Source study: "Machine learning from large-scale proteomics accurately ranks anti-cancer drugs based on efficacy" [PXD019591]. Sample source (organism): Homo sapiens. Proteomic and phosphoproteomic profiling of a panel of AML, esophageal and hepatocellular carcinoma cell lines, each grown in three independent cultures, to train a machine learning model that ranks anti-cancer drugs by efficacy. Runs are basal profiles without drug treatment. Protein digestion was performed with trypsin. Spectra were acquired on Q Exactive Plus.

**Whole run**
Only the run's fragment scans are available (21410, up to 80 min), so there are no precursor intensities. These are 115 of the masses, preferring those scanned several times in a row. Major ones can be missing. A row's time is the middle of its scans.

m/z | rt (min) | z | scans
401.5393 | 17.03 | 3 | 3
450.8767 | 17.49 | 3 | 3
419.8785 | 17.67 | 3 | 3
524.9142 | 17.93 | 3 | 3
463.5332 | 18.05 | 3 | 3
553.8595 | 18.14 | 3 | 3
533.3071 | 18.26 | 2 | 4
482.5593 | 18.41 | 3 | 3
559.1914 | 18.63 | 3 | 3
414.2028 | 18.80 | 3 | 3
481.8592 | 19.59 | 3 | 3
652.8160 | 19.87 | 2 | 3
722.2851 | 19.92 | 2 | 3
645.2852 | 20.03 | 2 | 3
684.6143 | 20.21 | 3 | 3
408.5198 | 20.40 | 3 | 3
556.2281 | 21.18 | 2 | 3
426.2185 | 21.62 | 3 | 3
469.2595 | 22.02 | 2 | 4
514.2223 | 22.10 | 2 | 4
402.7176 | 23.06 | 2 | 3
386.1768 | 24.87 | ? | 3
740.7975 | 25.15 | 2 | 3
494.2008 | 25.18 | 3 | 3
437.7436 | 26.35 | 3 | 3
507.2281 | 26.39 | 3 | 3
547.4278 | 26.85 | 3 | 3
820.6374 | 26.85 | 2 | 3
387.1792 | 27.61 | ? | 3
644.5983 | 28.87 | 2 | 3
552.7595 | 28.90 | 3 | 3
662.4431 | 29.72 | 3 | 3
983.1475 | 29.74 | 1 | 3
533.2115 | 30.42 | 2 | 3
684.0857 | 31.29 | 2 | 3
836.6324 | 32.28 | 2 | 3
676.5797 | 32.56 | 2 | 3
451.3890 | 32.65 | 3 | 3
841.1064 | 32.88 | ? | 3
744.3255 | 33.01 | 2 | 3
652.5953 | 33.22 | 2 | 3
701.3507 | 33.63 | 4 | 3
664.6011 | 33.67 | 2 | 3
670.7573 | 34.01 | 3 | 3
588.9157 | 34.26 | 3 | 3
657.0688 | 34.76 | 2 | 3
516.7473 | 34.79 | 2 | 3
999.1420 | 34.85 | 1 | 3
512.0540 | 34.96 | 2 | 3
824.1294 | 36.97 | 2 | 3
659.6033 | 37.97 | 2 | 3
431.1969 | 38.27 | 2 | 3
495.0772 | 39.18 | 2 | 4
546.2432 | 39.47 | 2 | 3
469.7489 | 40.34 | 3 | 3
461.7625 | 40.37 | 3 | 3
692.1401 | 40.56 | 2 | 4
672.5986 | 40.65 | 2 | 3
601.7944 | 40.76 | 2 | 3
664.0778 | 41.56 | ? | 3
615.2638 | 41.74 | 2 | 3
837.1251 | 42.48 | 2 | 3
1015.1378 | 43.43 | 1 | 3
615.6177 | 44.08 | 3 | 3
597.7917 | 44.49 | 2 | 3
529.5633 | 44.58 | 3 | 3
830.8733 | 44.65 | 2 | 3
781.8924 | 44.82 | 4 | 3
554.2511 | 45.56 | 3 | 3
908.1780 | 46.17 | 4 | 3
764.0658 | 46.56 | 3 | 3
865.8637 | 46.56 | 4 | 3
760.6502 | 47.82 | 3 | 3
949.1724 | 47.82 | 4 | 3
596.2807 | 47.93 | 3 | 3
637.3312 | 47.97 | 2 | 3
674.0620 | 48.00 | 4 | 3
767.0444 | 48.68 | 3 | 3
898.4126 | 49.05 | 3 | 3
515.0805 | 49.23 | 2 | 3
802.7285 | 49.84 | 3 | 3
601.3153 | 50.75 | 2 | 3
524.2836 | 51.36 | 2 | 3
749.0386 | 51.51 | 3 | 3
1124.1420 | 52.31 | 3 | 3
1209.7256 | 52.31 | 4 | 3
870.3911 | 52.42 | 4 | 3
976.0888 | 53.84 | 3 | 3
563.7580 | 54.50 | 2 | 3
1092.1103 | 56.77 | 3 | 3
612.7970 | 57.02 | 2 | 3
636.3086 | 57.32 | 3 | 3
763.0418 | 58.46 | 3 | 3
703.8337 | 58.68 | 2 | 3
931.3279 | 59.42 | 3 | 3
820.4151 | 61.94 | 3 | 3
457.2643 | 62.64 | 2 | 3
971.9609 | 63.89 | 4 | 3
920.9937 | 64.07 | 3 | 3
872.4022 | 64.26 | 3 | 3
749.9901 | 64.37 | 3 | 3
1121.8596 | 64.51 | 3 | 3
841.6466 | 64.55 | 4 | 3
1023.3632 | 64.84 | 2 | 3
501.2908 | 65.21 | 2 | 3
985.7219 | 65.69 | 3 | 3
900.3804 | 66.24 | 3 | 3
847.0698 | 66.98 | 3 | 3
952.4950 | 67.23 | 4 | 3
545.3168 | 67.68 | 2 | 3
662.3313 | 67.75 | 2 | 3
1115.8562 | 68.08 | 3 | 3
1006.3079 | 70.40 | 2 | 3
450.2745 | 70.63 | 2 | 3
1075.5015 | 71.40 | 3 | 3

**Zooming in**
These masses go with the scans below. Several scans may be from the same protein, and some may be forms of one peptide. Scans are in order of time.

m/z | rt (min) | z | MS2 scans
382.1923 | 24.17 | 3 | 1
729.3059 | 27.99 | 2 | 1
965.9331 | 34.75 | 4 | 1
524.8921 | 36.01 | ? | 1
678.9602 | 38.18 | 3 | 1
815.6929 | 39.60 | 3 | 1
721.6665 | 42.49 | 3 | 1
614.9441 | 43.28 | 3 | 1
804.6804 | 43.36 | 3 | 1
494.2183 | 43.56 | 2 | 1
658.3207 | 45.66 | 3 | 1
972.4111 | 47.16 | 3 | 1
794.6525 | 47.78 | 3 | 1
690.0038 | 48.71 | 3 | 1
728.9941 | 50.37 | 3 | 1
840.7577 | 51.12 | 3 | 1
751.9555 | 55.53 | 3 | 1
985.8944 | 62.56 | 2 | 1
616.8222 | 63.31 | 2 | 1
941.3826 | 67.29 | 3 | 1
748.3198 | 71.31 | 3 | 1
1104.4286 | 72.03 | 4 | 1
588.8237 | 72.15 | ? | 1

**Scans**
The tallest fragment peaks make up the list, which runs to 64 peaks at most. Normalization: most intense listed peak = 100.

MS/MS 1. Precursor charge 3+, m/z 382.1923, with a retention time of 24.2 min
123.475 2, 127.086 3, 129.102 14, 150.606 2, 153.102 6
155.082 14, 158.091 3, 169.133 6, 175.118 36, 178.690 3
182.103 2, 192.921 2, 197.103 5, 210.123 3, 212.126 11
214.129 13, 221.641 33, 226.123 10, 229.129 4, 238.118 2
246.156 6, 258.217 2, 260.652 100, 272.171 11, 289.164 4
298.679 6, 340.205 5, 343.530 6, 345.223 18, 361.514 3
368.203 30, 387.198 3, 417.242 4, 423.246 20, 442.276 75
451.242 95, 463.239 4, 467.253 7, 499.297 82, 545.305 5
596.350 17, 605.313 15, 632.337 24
Fragment matches: {"y1": 175.118, "y2": 246.156, "y3": 345.223, "y4": 442.276, "y4++": 221.641, "y5": 499.297, "y6": 596.350, "y6++": 298.679, "b2": 214.129, "b4": 368.203, "y1-NH3": 158.091, "y2-NH3": 229.129, "b2-NH3": 197.103, "b5-H3PO4": 451.242, "b5-H3PO4++": 226.123, "b7-H3PO4": 605.313, "internal-GP-CO": 127.086, "internal-GP": 155.082}
Peptide: RGPGT(+79.97)PGPVAR
Confidence: 99%
Competing matches: nothing close

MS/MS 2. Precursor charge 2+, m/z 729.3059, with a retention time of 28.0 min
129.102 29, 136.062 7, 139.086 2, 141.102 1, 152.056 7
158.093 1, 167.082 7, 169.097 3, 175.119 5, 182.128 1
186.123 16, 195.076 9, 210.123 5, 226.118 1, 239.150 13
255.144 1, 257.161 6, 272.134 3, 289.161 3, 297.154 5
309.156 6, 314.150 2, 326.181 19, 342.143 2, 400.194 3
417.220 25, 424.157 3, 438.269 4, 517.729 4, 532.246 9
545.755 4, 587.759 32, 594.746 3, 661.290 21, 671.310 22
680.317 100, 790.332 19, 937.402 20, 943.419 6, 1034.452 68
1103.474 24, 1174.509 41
Fragment matches: {"y1": 175.119, "y2": 289.161, "y3": 417.220, "y4": 532.246, "y5": 661.290, "y6": 790.332, "y7": 937.402, "y8": 1034.452, "y8++": 517.729, "b2": 186.123, "b3": 257.161, "b4": 424.157, "y1-NH3": 158.093, "y2-NH3": 272.134, "y3-NH3": 400.194, "y9-H3PO4": 1103.474, "y10-H3PO4": 1174.509, "y10-H3PO4++": 587.759, "b2-NH3": 169.097, "b3-H2O": 239.150, "b4-H3PO4": 326.181, "b9-H3PO4": 943.419, "parent-H3PO4++": 680.317}
Peptide: GKAS(+79.97)PFEEDQNR
Confidence: 99%
Competing matches: nothing close

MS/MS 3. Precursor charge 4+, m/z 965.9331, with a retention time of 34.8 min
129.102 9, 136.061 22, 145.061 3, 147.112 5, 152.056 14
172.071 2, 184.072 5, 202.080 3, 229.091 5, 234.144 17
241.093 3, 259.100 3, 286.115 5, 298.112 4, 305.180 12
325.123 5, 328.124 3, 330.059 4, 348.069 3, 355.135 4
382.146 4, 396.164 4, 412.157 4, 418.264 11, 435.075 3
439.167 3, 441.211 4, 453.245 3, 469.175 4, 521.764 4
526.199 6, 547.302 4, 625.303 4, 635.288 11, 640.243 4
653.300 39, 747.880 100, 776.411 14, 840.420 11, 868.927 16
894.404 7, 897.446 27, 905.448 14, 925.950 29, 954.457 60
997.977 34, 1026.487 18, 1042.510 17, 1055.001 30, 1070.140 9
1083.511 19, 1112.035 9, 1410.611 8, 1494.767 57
Fragment matches: nothing assigned
Peptide: unidentified

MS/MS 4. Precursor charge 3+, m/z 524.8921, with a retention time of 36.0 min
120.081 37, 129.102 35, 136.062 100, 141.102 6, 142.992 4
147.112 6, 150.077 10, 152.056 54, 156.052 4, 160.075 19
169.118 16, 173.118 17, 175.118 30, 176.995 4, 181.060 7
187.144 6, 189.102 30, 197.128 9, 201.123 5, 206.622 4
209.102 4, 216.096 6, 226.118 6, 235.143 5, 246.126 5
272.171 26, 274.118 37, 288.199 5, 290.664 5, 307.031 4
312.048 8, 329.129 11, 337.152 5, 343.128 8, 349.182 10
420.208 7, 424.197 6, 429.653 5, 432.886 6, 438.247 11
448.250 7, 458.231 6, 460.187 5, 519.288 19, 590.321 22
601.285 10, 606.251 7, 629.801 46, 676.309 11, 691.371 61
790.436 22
Fragment matches: {"y1": 175.118, "y3": 349.182, "y4": 448.250, "y5": 519.288, "y6": 590.321, "y7": 691.371, "y8": 790.436, "y12++": 601.285, "y13++": 629.801, "b3-H3PO4": 274.118, "b7-H3PO4++": 343.128, "imm F": 120.081}
Peptide: S(+79.97)FGGGC(+57.02)HVTAAVSSR
Confidence: 99%
Competing matches: nothing close

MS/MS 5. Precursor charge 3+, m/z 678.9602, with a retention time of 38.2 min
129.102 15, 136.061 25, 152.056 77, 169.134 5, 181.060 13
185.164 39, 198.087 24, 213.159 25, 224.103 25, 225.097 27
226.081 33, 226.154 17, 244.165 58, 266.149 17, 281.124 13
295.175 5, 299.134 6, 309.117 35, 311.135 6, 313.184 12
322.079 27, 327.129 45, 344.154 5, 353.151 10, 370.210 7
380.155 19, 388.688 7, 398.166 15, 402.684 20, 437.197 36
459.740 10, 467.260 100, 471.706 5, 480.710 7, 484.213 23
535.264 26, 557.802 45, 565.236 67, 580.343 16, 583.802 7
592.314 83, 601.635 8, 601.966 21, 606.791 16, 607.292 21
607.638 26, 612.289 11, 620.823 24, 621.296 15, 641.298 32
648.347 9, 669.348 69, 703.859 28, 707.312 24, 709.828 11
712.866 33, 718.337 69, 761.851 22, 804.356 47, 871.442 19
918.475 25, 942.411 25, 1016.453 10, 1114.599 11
Fragment matches: nothing assigned
Peptide: not identified

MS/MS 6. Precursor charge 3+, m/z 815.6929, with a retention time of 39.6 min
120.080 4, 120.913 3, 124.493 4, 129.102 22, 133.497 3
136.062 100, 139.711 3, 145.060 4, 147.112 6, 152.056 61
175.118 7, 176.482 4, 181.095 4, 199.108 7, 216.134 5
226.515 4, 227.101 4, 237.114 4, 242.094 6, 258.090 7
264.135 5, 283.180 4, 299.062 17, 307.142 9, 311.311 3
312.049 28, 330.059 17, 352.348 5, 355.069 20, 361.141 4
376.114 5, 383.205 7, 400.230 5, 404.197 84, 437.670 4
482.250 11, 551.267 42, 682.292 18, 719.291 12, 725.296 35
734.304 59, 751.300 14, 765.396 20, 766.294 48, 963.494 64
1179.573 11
Fragment matches: {"y1": 147.112, "y2": 307.142, "y3": 404.197, "y4": 551.267, "y6": 765.396, "y6++": 383.205, "y8": 963.494, "y8++": 482.250, "y10": 1179.573, "b2": 216.134, "y1-H2O": 129.102, "b2-NH3": 199.108, "b8-H2O++": 437.670, "imm F": 120.080}
Peptide: KSS(+79.97)PSHSTTSGETDPTTIFPC(+57.02)K
Confidence: 45%
Competing matches: KSSPS(+79.97)HSTTSGETDPTTIFPC(+57.02)K, probability 10%; KSSPSHSTTS(+79.97)GETDPTTIFPC(+57.02)K, probability 10%; KSSPSHS(+79.97)TTSGETDPTTIFPC(+57.02)K, probability 10%; other, probability 25%

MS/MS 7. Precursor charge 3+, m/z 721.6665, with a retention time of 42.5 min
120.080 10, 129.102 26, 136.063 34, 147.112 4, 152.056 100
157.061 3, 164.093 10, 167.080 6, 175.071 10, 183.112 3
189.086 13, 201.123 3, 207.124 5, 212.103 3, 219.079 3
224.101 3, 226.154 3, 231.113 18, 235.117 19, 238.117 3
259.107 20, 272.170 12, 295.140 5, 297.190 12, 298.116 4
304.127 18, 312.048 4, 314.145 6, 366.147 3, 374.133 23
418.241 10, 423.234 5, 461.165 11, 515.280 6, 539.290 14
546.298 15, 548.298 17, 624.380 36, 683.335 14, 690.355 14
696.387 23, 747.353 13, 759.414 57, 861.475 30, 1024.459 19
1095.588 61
Fragment matches: {"y4": 418.241, "y5": 546.298, "y8": 861.475, "y10": 1095.588, "y10++": 548.298, "y13++": 696.387, "b2": 259.107, "b3": 374.133, "b4": 461.165, "y10-H2O++": 539.290, "y15-H3PO4++": 759.414, "a2": 231.113, "internal-SS-H2O": 157.061, "internal-SS": 175.071, "internal-PH-CO": 207.124, "internal-KP": 226.154, "internal-PH": 235.117, "internal-PAK": 297.190, "imm F": 120.080}
Peptide: (-17.03)-QFDSSGS(+79.97)PAKPHTTLQVSGR
Confidence: 85%
Competing matches: other, probability 15%

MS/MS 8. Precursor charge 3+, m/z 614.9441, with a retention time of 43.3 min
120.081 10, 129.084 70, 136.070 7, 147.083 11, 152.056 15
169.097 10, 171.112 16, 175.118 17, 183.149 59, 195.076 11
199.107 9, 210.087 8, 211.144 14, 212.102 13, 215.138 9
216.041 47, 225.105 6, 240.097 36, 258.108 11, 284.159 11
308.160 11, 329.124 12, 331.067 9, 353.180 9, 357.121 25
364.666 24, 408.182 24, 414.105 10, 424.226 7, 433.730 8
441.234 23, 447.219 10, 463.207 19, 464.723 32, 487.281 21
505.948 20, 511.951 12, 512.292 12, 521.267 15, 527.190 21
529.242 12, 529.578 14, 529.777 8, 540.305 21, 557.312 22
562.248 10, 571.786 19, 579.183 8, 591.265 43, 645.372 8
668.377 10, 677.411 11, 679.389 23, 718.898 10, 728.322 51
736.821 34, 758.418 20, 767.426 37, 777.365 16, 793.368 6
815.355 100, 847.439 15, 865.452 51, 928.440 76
Fragment matches: {"y1": 175.118, "y3": 463.207, "y4": 591.265, "y5": 728.322, "y5++": 364.666, "y6": 815.355, "y6++": 408.182, "y7": 928.440, "y7++": 464.723, "y8++": 521.267, "y9++": 571.786, "y11++": 736.821, "y12++": 793.368, "y12+++": 529.242, "b2": 258.108, "b2-H2O": 240.097, "b3-H2O": 353.180, "imm Y(ph)": 216.041, "y12+++ isotope": 529.578}
Peptide: EQLY(+79.97)STILSHQC(+57.02)QR
Confidence: 75%
Competing matches: EQLYS(+79.97)TILSHQC(+57.02)QR, probability 25%

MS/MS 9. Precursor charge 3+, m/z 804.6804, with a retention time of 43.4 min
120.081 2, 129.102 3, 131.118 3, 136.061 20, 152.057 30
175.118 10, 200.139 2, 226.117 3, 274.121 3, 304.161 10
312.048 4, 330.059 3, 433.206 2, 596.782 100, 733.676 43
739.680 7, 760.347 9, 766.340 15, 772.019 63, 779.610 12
Fragment matches: {"y1": 175.118, "y2": 304.161, "y3": 433.206, "y6": 760.347, "y9++": 596.782, "y19+++": 766.340, "parent-H3PO4+++": 772.019, "imm F": 120.081}
Peptide: DGPPLRGS(+79.97)NMDFREPTEEER
Confidence: 90%
Competing matches: nothing close

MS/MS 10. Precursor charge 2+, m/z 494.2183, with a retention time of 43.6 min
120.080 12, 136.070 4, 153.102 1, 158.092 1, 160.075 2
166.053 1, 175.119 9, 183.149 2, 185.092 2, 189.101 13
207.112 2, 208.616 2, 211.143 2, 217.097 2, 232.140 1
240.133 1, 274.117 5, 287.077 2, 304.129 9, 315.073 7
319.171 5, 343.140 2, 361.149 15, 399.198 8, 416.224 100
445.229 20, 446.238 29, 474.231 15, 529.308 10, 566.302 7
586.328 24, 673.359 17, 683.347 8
Fragment matches: {"y1": 175.119, "y5": 586.328, "y6": 673.359, "b2": 315.073, "y1-NH3": 158.092, "b2-H3PO4": 217.097, "b3-H3PO4": 304.129, "a2": 287.077, "parent-H3PO4++": 445.229, "imm F": 120.080}
Peptide: FS(+79.97)SSVPQR
Confidence: 90%
Competing matches: nothing close

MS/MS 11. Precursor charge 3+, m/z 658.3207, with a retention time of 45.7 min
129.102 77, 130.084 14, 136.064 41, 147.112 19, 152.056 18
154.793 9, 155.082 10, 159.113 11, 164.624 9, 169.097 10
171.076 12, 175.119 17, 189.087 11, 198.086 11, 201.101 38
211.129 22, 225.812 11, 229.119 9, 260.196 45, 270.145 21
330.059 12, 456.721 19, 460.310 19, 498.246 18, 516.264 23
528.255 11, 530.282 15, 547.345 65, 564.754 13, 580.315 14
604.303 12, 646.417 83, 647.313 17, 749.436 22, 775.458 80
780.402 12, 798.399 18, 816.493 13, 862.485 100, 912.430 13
Fragment matches: {"y1": 147.112, "y2": 260.196, "y4": 460.310, "y5": 547.345, "y6": 646.417, "y7": 775.458, "y8": 862.485, "y1-H2O": 129.102, "y10-H2O++": 530.282, "b3-H3PO4": 270.145, "b8-H3PO4": 798.399, "b9-H3PO4": 912.430, "b9-H3PO4++": 456.721, "internal-TS-H2O": 171.076, "internal-TS": 189.087, "internal-EV": 229.119}
Peptide: S(+79.97)SLKAEAENTSEVSTVLK
Confidence: 65%
Competing matches: SS(+79.97)LKAEAENTSEVSTVLK, probability 30%

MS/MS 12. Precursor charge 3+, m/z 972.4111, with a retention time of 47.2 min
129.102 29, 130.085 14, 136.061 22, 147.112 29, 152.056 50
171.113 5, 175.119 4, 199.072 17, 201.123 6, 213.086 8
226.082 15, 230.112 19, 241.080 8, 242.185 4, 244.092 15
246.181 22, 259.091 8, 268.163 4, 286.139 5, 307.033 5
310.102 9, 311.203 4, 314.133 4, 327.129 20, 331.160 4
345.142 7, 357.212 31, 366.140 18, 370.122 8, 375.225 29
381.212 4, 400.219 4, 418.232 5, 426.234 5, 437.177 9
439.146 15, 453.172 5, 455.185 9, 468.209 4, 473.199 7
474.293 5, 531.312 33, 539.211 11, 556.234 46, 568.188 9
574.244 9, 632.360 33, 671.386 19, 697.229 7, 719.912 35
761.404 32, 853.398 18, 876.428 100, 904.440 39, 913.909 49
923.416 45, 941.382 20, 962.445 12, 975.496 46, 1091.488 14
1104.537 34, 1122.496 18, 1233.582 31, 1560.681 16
Fragment matches: {"y1": 147.112, "y2": 246.181, "y3": 375.225, "y4": 474.293, "y5": 531.312, "y6": 632.360, "y7": 761.404, "y8": 876.428, "y9": 975.496, "y10": 1104.537, "y11": 1233.582, "b2": 244.092, "b3": 345.142, "b4": 473.199, "b5": 574.244, "y1-H2O": 129.102, "y1-NH3": 130.085, "y3-H2O": 357.212, "y14-H3PO4": 1560.681, "y20-H3PO4++": 1122.496, "b2-H2O": 226.082, "b3-H2O": 327.129, "b4-H2O": 455.185, "b5-H2O": 556.234, "b8-H2O": 853.398, "internal-TV": 201.123, "internal-TQ": 230.112, "internal-EE-H2O": 241.080, "internal-EE": 259.091, "internal-GVE": 286.139, "internal-TQT": 331.160, "internal-PTVQ": 426.234}
Peptide: ENTQTPTVQEES(+79.97)EEEEVDETGVEVK
Confidence: 85%
Competing matches: ENTQTPT(+79.97)VQEESEEEEVDETGVEVK, probability 15%

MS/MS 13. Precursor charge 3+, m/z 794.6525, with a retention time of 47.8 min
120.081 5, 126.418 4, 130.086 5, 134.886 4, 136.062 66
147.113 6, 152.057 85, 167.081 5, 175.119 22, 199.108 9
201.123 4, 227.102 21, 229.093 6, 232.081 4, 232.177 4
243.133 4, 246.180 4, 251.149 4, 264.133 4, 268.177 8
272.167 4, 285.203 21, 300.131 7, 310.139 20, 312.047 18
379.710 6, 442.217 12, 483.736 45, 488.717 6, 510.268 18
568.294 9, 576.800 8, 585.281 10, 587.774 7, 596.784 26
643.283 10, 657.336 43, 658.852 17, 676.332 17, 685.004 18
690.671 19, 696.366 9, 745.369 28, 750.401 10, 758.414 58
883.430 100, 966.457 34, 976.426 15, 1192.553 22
Fragment matches: {"y1": 175.119, "y4": 510.268, "y5": 657.336, "y7": 883.430, "y7++": 442.217, "b2": 285.203, "b7": 758.414, "b7++": 379.710, "y8-H3PO4++": 483.736, "y10-H3PO4": 1192.553, "y10-H3PO4++": 596.784, "b2-NH3": 268.177, "internal-PT": 199.108, "internal-PE": 227.102, "imm F": 120.081}
Peptide: KRPTSTSS(+79.97)S(+79.97)PET(+79.97)PEFSTFR
Confidence: 55%
Competing matches: KRPTS(+79.97)TSSS(+79.97)PET(+79.97)PEFSTFR, probability 10%; KRPTSTS(+79.97)SS(+79.97)PET(+79.97)PEFSTFR, probability 10%; KRPT(+79.97)STSSS(+79.97)PET(+79.97)PEFSTFR, probability 5%; other, probability 20%

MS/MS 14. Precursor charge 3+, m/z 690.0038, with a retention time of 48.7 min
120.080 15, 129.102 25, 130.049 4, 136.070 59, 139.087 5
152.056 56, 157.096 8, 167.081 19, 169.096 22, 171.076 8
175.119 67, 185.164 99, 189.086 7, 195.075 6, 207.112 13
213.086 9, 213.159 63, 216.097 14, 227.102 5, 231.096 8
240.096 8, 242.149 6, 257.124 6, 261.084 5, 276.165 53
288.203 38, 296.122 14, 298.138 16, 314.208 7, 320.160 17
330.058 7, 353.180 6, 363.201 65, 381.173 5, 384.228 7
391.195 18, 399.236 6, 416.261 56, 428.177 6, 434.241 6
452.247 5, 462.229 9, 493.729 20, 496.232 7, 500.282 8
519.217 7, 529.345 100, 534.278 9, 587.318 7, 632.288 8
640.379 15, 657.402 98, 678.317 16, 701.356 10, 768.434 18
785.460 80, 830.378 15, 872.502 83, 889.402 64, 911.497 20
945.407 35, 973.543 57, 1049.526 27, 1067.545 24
Fragment matches: {"y1": 175.119, "y2": 288.203, "y3": 416.261, "y4": 529.345, "y5": 657.402, "y6": 785.460, "y8": 973.543, "b2": 213.159, "b3": 314.208, "y3-NH3": 399.236, "y5-NH3": 640.379, "y6-NH3": 768.434, "a2": 185.164, "internal-TS-H2O": 171.076, "internal-TS": 189.086, "internal-TE-H2O": 213.086, "internal-SQ": 216.097, "internal-PE": 227.102, "internal-TE": 231.096, "internal-QL": 242.149, "internal-QQ": 257.124, "internal-PEA": 298.138}
Peptide: VLTSS(+79.97)PEATETSQQLQLR
Confidence: 65%
Competing matches: VLTS(+79.97)SPEATETSQQLQLR, probability 15%; VLTSSPEAT(+79.97)ETSQQLQLR, probability 15%

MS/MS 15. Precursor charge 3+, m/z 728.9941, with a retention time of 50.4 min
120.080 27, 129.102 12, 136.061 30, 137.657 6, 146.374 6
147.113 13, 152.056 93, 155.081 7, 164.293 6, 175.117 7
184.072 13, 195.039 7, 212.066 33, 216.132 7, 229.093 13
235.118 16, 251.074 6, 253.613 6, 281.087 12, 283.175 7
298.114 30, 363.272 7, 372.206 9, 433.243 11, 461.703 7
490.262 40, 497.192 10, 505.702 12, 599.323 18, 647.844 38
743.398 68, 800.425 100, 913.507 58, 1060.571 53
Fragment matches: {"y1": 147.113, "y5": 433.243, "y6": 490.262, "y9": 743.398, "y9++": 372.206, "y10": 800.425, "y11": 913.507, "y12": 1060.571, "y13++": 599.323, "y14++": 647.844, "b2": 229.093, "y1-H2O": 129.102, "y2-H2O": 216.132, "b2-NH3": 212.066, "b3-H3PO4": 298.114, "internal-GP": 155.081, "internal-PH": 235.118, "imm F": 120.080}
Peptide: NNS(+79.97)SSSFSPHFLGPGVGGAASK
Confidence: 30%
Competing matches: NNSSSSFS(+79.97)PHFLGPGVGGAASK, probability 20%; NNSSSS(+79.97)FSPHFLGPGVGGAASK, probability 20%; NNSSS(+79.97)SFSPHFLGPGVGGAASK, probability 15%

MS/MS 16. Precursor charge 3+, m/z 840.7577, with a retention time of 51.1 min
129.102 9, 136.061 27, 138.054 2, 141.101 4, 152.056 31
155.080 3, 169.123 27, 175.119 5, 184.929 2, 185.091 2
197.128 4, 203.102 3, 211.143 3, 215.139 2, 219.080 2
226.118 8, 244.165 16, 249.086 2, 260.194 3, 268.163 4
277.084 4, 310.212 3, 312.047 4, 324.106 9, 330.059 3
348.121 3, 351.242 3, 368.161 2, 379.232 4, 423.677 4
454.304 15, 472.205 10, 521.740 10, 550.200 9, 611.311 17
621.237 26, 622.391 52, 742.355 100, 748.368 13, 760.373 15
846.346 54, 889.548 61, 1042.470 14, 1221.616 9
Fragment matches: {"y2": 244.165, "y4": 454.304, "y6": 622.391, "y9": 889.548, "b2": 324.106, "b4": 550.200, "b5": 621.237, "b7": 846.346, "b7++": 423.677, "b8++": 472.205, "b9": 1042.470, "b9++": 521.740, "y1-H2O": 129.102, "b7-H3PO4": 748.368, "internal-PV": 197.128, "internal-PL": 211.143, "internal-AM(+15.99)": 219.080, "internal-PQ": 226.118, "internal-PAV": 268.163, "internal-M(+15.99)E": 277.084, "internal-PVI": 310.212, "internal-AM(+15.99)E": 348.121, "internal-PAPL": 379.232}
Peptide: RS(+79.97)PEAPQPVIAM(+15.99)EEPAVPAPLPK
Confidence: 90%
Competing matches: nothing close

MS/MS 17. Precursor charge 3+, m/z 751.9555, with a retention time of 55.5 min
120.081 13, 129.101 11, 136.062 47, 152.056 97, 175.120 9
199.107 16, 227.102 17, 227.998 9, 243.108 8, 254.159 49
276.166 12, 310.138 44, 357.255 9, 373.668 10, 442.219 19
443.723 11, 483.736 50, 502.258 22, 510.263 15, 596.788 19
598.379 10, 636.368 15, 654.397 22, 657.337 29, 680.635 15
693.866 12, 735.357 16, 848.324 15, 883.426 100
Fragment matches: {"y1": 175.120, "y4": 510.263, "y5": 657.337, "y7": 883.426, "y7++": 442.219, "b2": 254.159, "y8-H3PO4++": 483.736, "y10-H3PO4++": 596.788, "internal-PT": 199.107, "internal-PE": 227.102, "imm F": 120.081}
Peptide: RPTSTSS(+79.97)S(+79.97)PET(+79.97)PEFSTFR
Confidence: 15%
Competing matches: RPTS(+79.97)TSSS(+79.97)PET(+79.97)PEFSTFR, probability 15%; RPTSTS(+79.97)SS(+79.97)PET(+79.97)PEFSTFR, probability 10%; RPT(+79.97)STSSS(+79.97)PET(+79.97)PEFSTFR, probability 5%; other, probability 55%

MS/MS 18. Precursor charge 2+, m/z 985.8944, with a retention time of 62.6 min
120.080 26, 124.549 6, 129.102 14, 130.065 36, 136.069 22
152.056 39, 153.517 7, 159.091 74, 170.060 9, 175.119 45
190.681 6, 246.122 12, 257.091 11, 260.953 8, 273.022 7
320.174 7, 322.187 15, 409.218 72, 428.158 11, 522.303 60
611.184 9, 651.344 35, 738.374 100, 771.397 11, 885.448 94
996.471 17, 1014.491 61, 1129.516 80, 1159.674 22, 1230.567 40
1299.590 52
Fragment matches: {"y1": 175.119, "y2": 322.187, "y3": 409.218, "y4": 522.303, "y5": 651.344, "y6": 738.374, "y7": 885.448, "y8": 1014.491, "y9": 1129.516, "y10": 1230.567, "y8-H2O": 996.471, "y11-H3PO4": 1299.590, "b4-NH3": 428.158, "a2": 246.122, "imm F": 120.080, "imm W": 159.091}
Peptide: WSGNES(+79.97)TDEFSELSFR
Confidence: 95%
Competing matches: nothing close

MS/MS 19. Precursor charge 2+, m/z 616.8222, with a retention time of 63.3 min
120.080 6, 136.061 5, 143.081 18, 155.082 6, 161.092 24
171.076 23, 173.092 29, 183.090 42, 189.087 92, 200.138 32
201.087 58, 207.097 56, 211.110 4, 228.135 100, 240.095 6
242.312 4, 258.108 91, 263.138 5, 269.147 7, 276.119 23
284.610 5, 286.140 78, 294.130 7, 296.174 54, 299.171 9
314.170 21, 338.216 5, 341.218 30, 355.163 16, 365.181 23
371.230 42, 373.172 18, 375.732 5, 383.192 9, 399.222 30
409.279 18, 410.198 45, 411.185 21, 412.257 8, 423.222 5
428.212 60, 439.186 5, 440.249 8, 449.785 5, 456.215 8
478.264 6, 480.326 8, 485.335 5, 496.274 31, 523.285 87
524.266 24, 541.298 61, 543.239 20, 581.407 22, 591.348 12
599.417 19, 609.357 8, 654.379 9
Fragment matches: {"y2": 207.097, "y3": 294.130, "b2": 201.087, "b3": 314.170, "b4": 428.212, "b5": 541.298, "b6": 654.379, "y2-H2O": 189.087, "y3-H2O": 276.119, "b4-H2O": 410.198, "b4-NH3": 411.185, "b5-H2O": 523.285, "b5-NH3": 524.266, "a2": 173.092, "internal-LN-CO": 200.138, "internal-LN": 228.135, "internal-IGD": 286.140, "internal-ALN": 299.171, "internal-LNI": 341.218, "internal-GDIS": 373.172, "internal-IIGD": 399.222, "internal-ALNI": 412.257}
Peptide: EALNIIGDISTS
Confidence: 99%
Competing matches: nothing close

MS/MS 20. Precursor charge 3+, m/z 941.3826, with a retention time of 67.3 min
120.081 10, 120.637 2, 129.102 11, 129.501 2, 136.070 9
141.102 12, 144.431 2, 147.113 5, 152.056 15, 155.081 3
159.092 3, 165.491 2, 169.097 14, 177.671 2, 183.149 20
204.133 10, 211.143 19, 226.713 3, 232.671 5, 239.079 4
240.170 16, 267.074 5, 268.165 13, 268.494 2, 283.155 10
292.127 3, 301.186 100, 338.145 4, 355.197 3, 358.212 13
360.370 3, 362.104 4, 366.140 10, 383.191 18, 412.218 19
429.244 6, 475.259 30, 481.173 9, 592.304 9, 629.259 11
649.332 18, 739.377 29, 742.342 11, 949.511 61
Fragment matches: {"y1": 147.113, "y2": 204.133, "y3": 301.186, "y4": 429.244, "y5": 592.304, "y6": 739.377, "y8": 949.511, "y8++": 475.259, "b2": 267.074, "b3": 366.140, "b4": 481.173, "y1-H2O": 129.102, "y4-NH3": 412.218, "b2-H3PO4": 169.097, "b3-H3PO4": 268.165, "b4-H3PO4": 383.191, "b6-H3PO4": 629.259, "b7-H3PO4": 742.342, "a2": 239.079, "a3": 338.145, "internal-PG": 155.081, "internal-PL-CO": 183.149, "internal-PL": 211.143, "internal-YQ": 292.127, "internal-PLF": 358.212, "internal-DMD": 362.104, "internal-PLFYQ": 649.332, "imm F": 120.081}
Peptide: S(+79.97)VVDMDLDDTDDGDDNAPLFYQPGK
Confidence: 99%
Competing matches: nothing close

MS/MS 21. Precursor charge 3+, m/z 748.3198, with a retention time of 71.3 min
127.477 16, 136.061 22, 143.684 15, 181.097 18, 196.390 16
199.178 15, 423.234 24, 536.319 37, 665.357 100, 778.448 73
Fragment matches: {"y3": 423.234, "y4": 536.319, "y5": 665.357, "y6": 778.448}
Peptide: LS(+79.97)GQNAM(+15.99)GS(+79.97)QDSLLEITFR
Confidence: 20%
Competing matches: LSGQNAM(+15.99)GS(+79.97)QDS(+79.97)LLEITFR, probability 20%; LS(+79.97)GQNAM(+15.99)GSQDS(+79.97)LLEITFR, probability 15%; other, probability 45%

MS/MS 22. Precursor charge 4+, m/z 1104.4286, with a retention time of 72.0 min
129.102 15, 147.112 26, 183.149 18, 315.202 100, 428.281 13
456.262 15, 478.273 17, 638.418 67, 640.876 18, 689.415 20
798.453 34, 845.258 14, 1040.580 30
Fragment matches: {"y1": 147.112, "y3": 315.202, "y4": 428.281, "y6": 638.418, "y7": 798.453, "y9": 1040.580, "b4": 478.273, "y1-H2O": 129.102}
Peptide: HQIVTMS(+79.97)NDVSEEES(+79.97)EEEEEDS(+79.97)DEEEVELC(+57.02)PILPAK
Confidence: 10%
Competing matches: HQIVTMS(+79.97)NDVS(+79.97)EEES(+79.97)EEEEEDSDEEEVELC(+57.02)PILPAK, probability 10%; HQIVTMS(+79.97)NDVS(+79.97)EEESEEEEEDS(+79.97)DEEEVELC(+57.02)PILPAK, probability 10%; HQIVTMSNDVS(+79.97)EEES(+79.97)EEEEEDS(+79.97)DEEEVELC(+57.02)PILPAK, probability 5%; other, probability 65%

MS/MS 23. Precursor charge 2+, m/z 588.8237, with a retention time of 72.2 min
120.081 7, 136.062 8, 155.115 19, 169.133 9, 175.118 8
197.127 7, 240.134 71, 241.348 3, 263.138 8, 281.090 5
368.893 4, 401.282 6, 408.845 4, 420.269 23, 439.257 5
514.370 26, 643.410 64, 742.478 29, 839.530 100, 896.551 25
Fragment matches: {"y1": 175.118, "y3": 401.282, "y4": 514.370, "y5": 643.410, "y6": 742.478, "y7": 839.530, "y7++": 420.269, "y8": 896.551, "b2": 281.090, "b3-H3PO4": 240.134, "internal-PV-CO": 169.133, "internal-PV": 197.127}
Peptide: S(+79.97)LGPVELLLR
Confidence: 99%
Competing matches: nothing close

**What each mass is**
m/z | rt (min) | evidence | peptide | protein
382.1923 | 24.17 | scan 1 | RGPGT(+79.97)PGPVAR | ARL6IP6
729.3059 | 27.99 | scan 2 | GKAS(+79.97)PFEEDQNR | PUM2
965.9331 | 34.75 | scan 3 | not assigned | -
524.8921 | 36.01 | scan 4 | S(+79.97)FGGGC(+57.02)HVTAAVSSR | EIF4ENIF1
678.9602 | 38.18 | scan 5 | not assigned | -
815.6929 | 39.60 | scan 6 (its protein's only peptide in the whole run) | KSS(+79.97)PSHSTTSGETDPTTIFPC(+57.02)K (only a guess) | TRERF1, if the peptide is right (rests on one peptide)
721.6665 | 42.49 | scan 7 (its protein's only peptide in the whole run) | (-17.03)-QFDSSGS(+79.97)PAKPHTTLQVSGR | PALB2 (rests on one peptide)
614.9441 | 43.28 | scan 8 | EQLY(+79.97)STILSHQC(+57.02)QR (site uncertain) | GPSM3
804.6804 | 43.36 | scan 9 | DGPPLRGS(+79.97)NMDFREPTEEER | EIF4H
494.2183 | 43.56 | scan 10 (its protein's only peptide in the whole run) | FS(+79.97)SSVPQR | NRK (rests on one peptide)
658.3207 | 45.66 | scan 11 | S(+79.97)SLKAEAENTSEVSTVLK (site uncertain) | PKN1
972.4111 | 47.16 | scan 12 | ENTQTPTVQEES(+79.97)EEEEVDETGVEVK (site uncertain) | NACA (or a close relative)
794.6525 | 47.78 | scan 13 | KRPTSTSS(+79.97)S(+79.97)PET(+79.97)PEFSTFR (uncertain) | HIDE1, if the peptide is right
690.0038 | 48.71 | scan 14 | VLTSS(+79.97)PEATETSQQLQLR (site uncertain) | NFATC2IP
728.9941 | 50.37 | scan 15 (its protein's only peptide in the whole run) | NNS(+79.97)SSSFSPHFLGPGVGGAASK (site uncertain) | TATDN2 (rests on one peptide)
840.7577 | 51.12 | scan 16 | RS(+79.97)PEAPQPVIAM(+15.99)EEPAVPAPLPK | HCLS1
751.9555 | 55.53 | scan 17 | RPTSTSS(+79.97)S(+79.97)PET(+79.97)PEFSTFR (only a guess) | HIDE1, if the peptide is right
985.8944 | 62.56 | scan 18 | WSGNES(+79.97)TDEFSELSFR | LRCH4
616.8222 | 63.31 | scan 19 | EALNIIGDISTS | DNM2
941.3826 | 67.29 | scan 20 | S(+79.97)VVDMDLDDTDDGDDNAPLFYQPGK | UBR5
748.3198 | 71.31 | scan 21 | LS(+79.97)GQNAM(+15.99)GS(+79.97)QDSLLEITFR (only a guess) | NOS1AP, if the peptide is right
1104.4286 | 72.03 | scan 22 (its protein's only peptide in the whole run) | HQIVTMS(+79.97)NDVSEEES(+79.97)EEEEEDS(+79.97)DEEEVELC(+57.02)PILPAK (only a guess) | NPM3, if the peptide is right (rests on one peptide)
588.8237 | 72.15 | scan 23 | S(+79.97)LGPVELLLR | PKN1

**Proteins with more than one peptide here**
- Scans 11 and 23: 2 peptides of Serine/threonine-protein kinase N1 (PKN1, Q16512). These scans cover residues 69-78 and 379-396 of its 942 residues.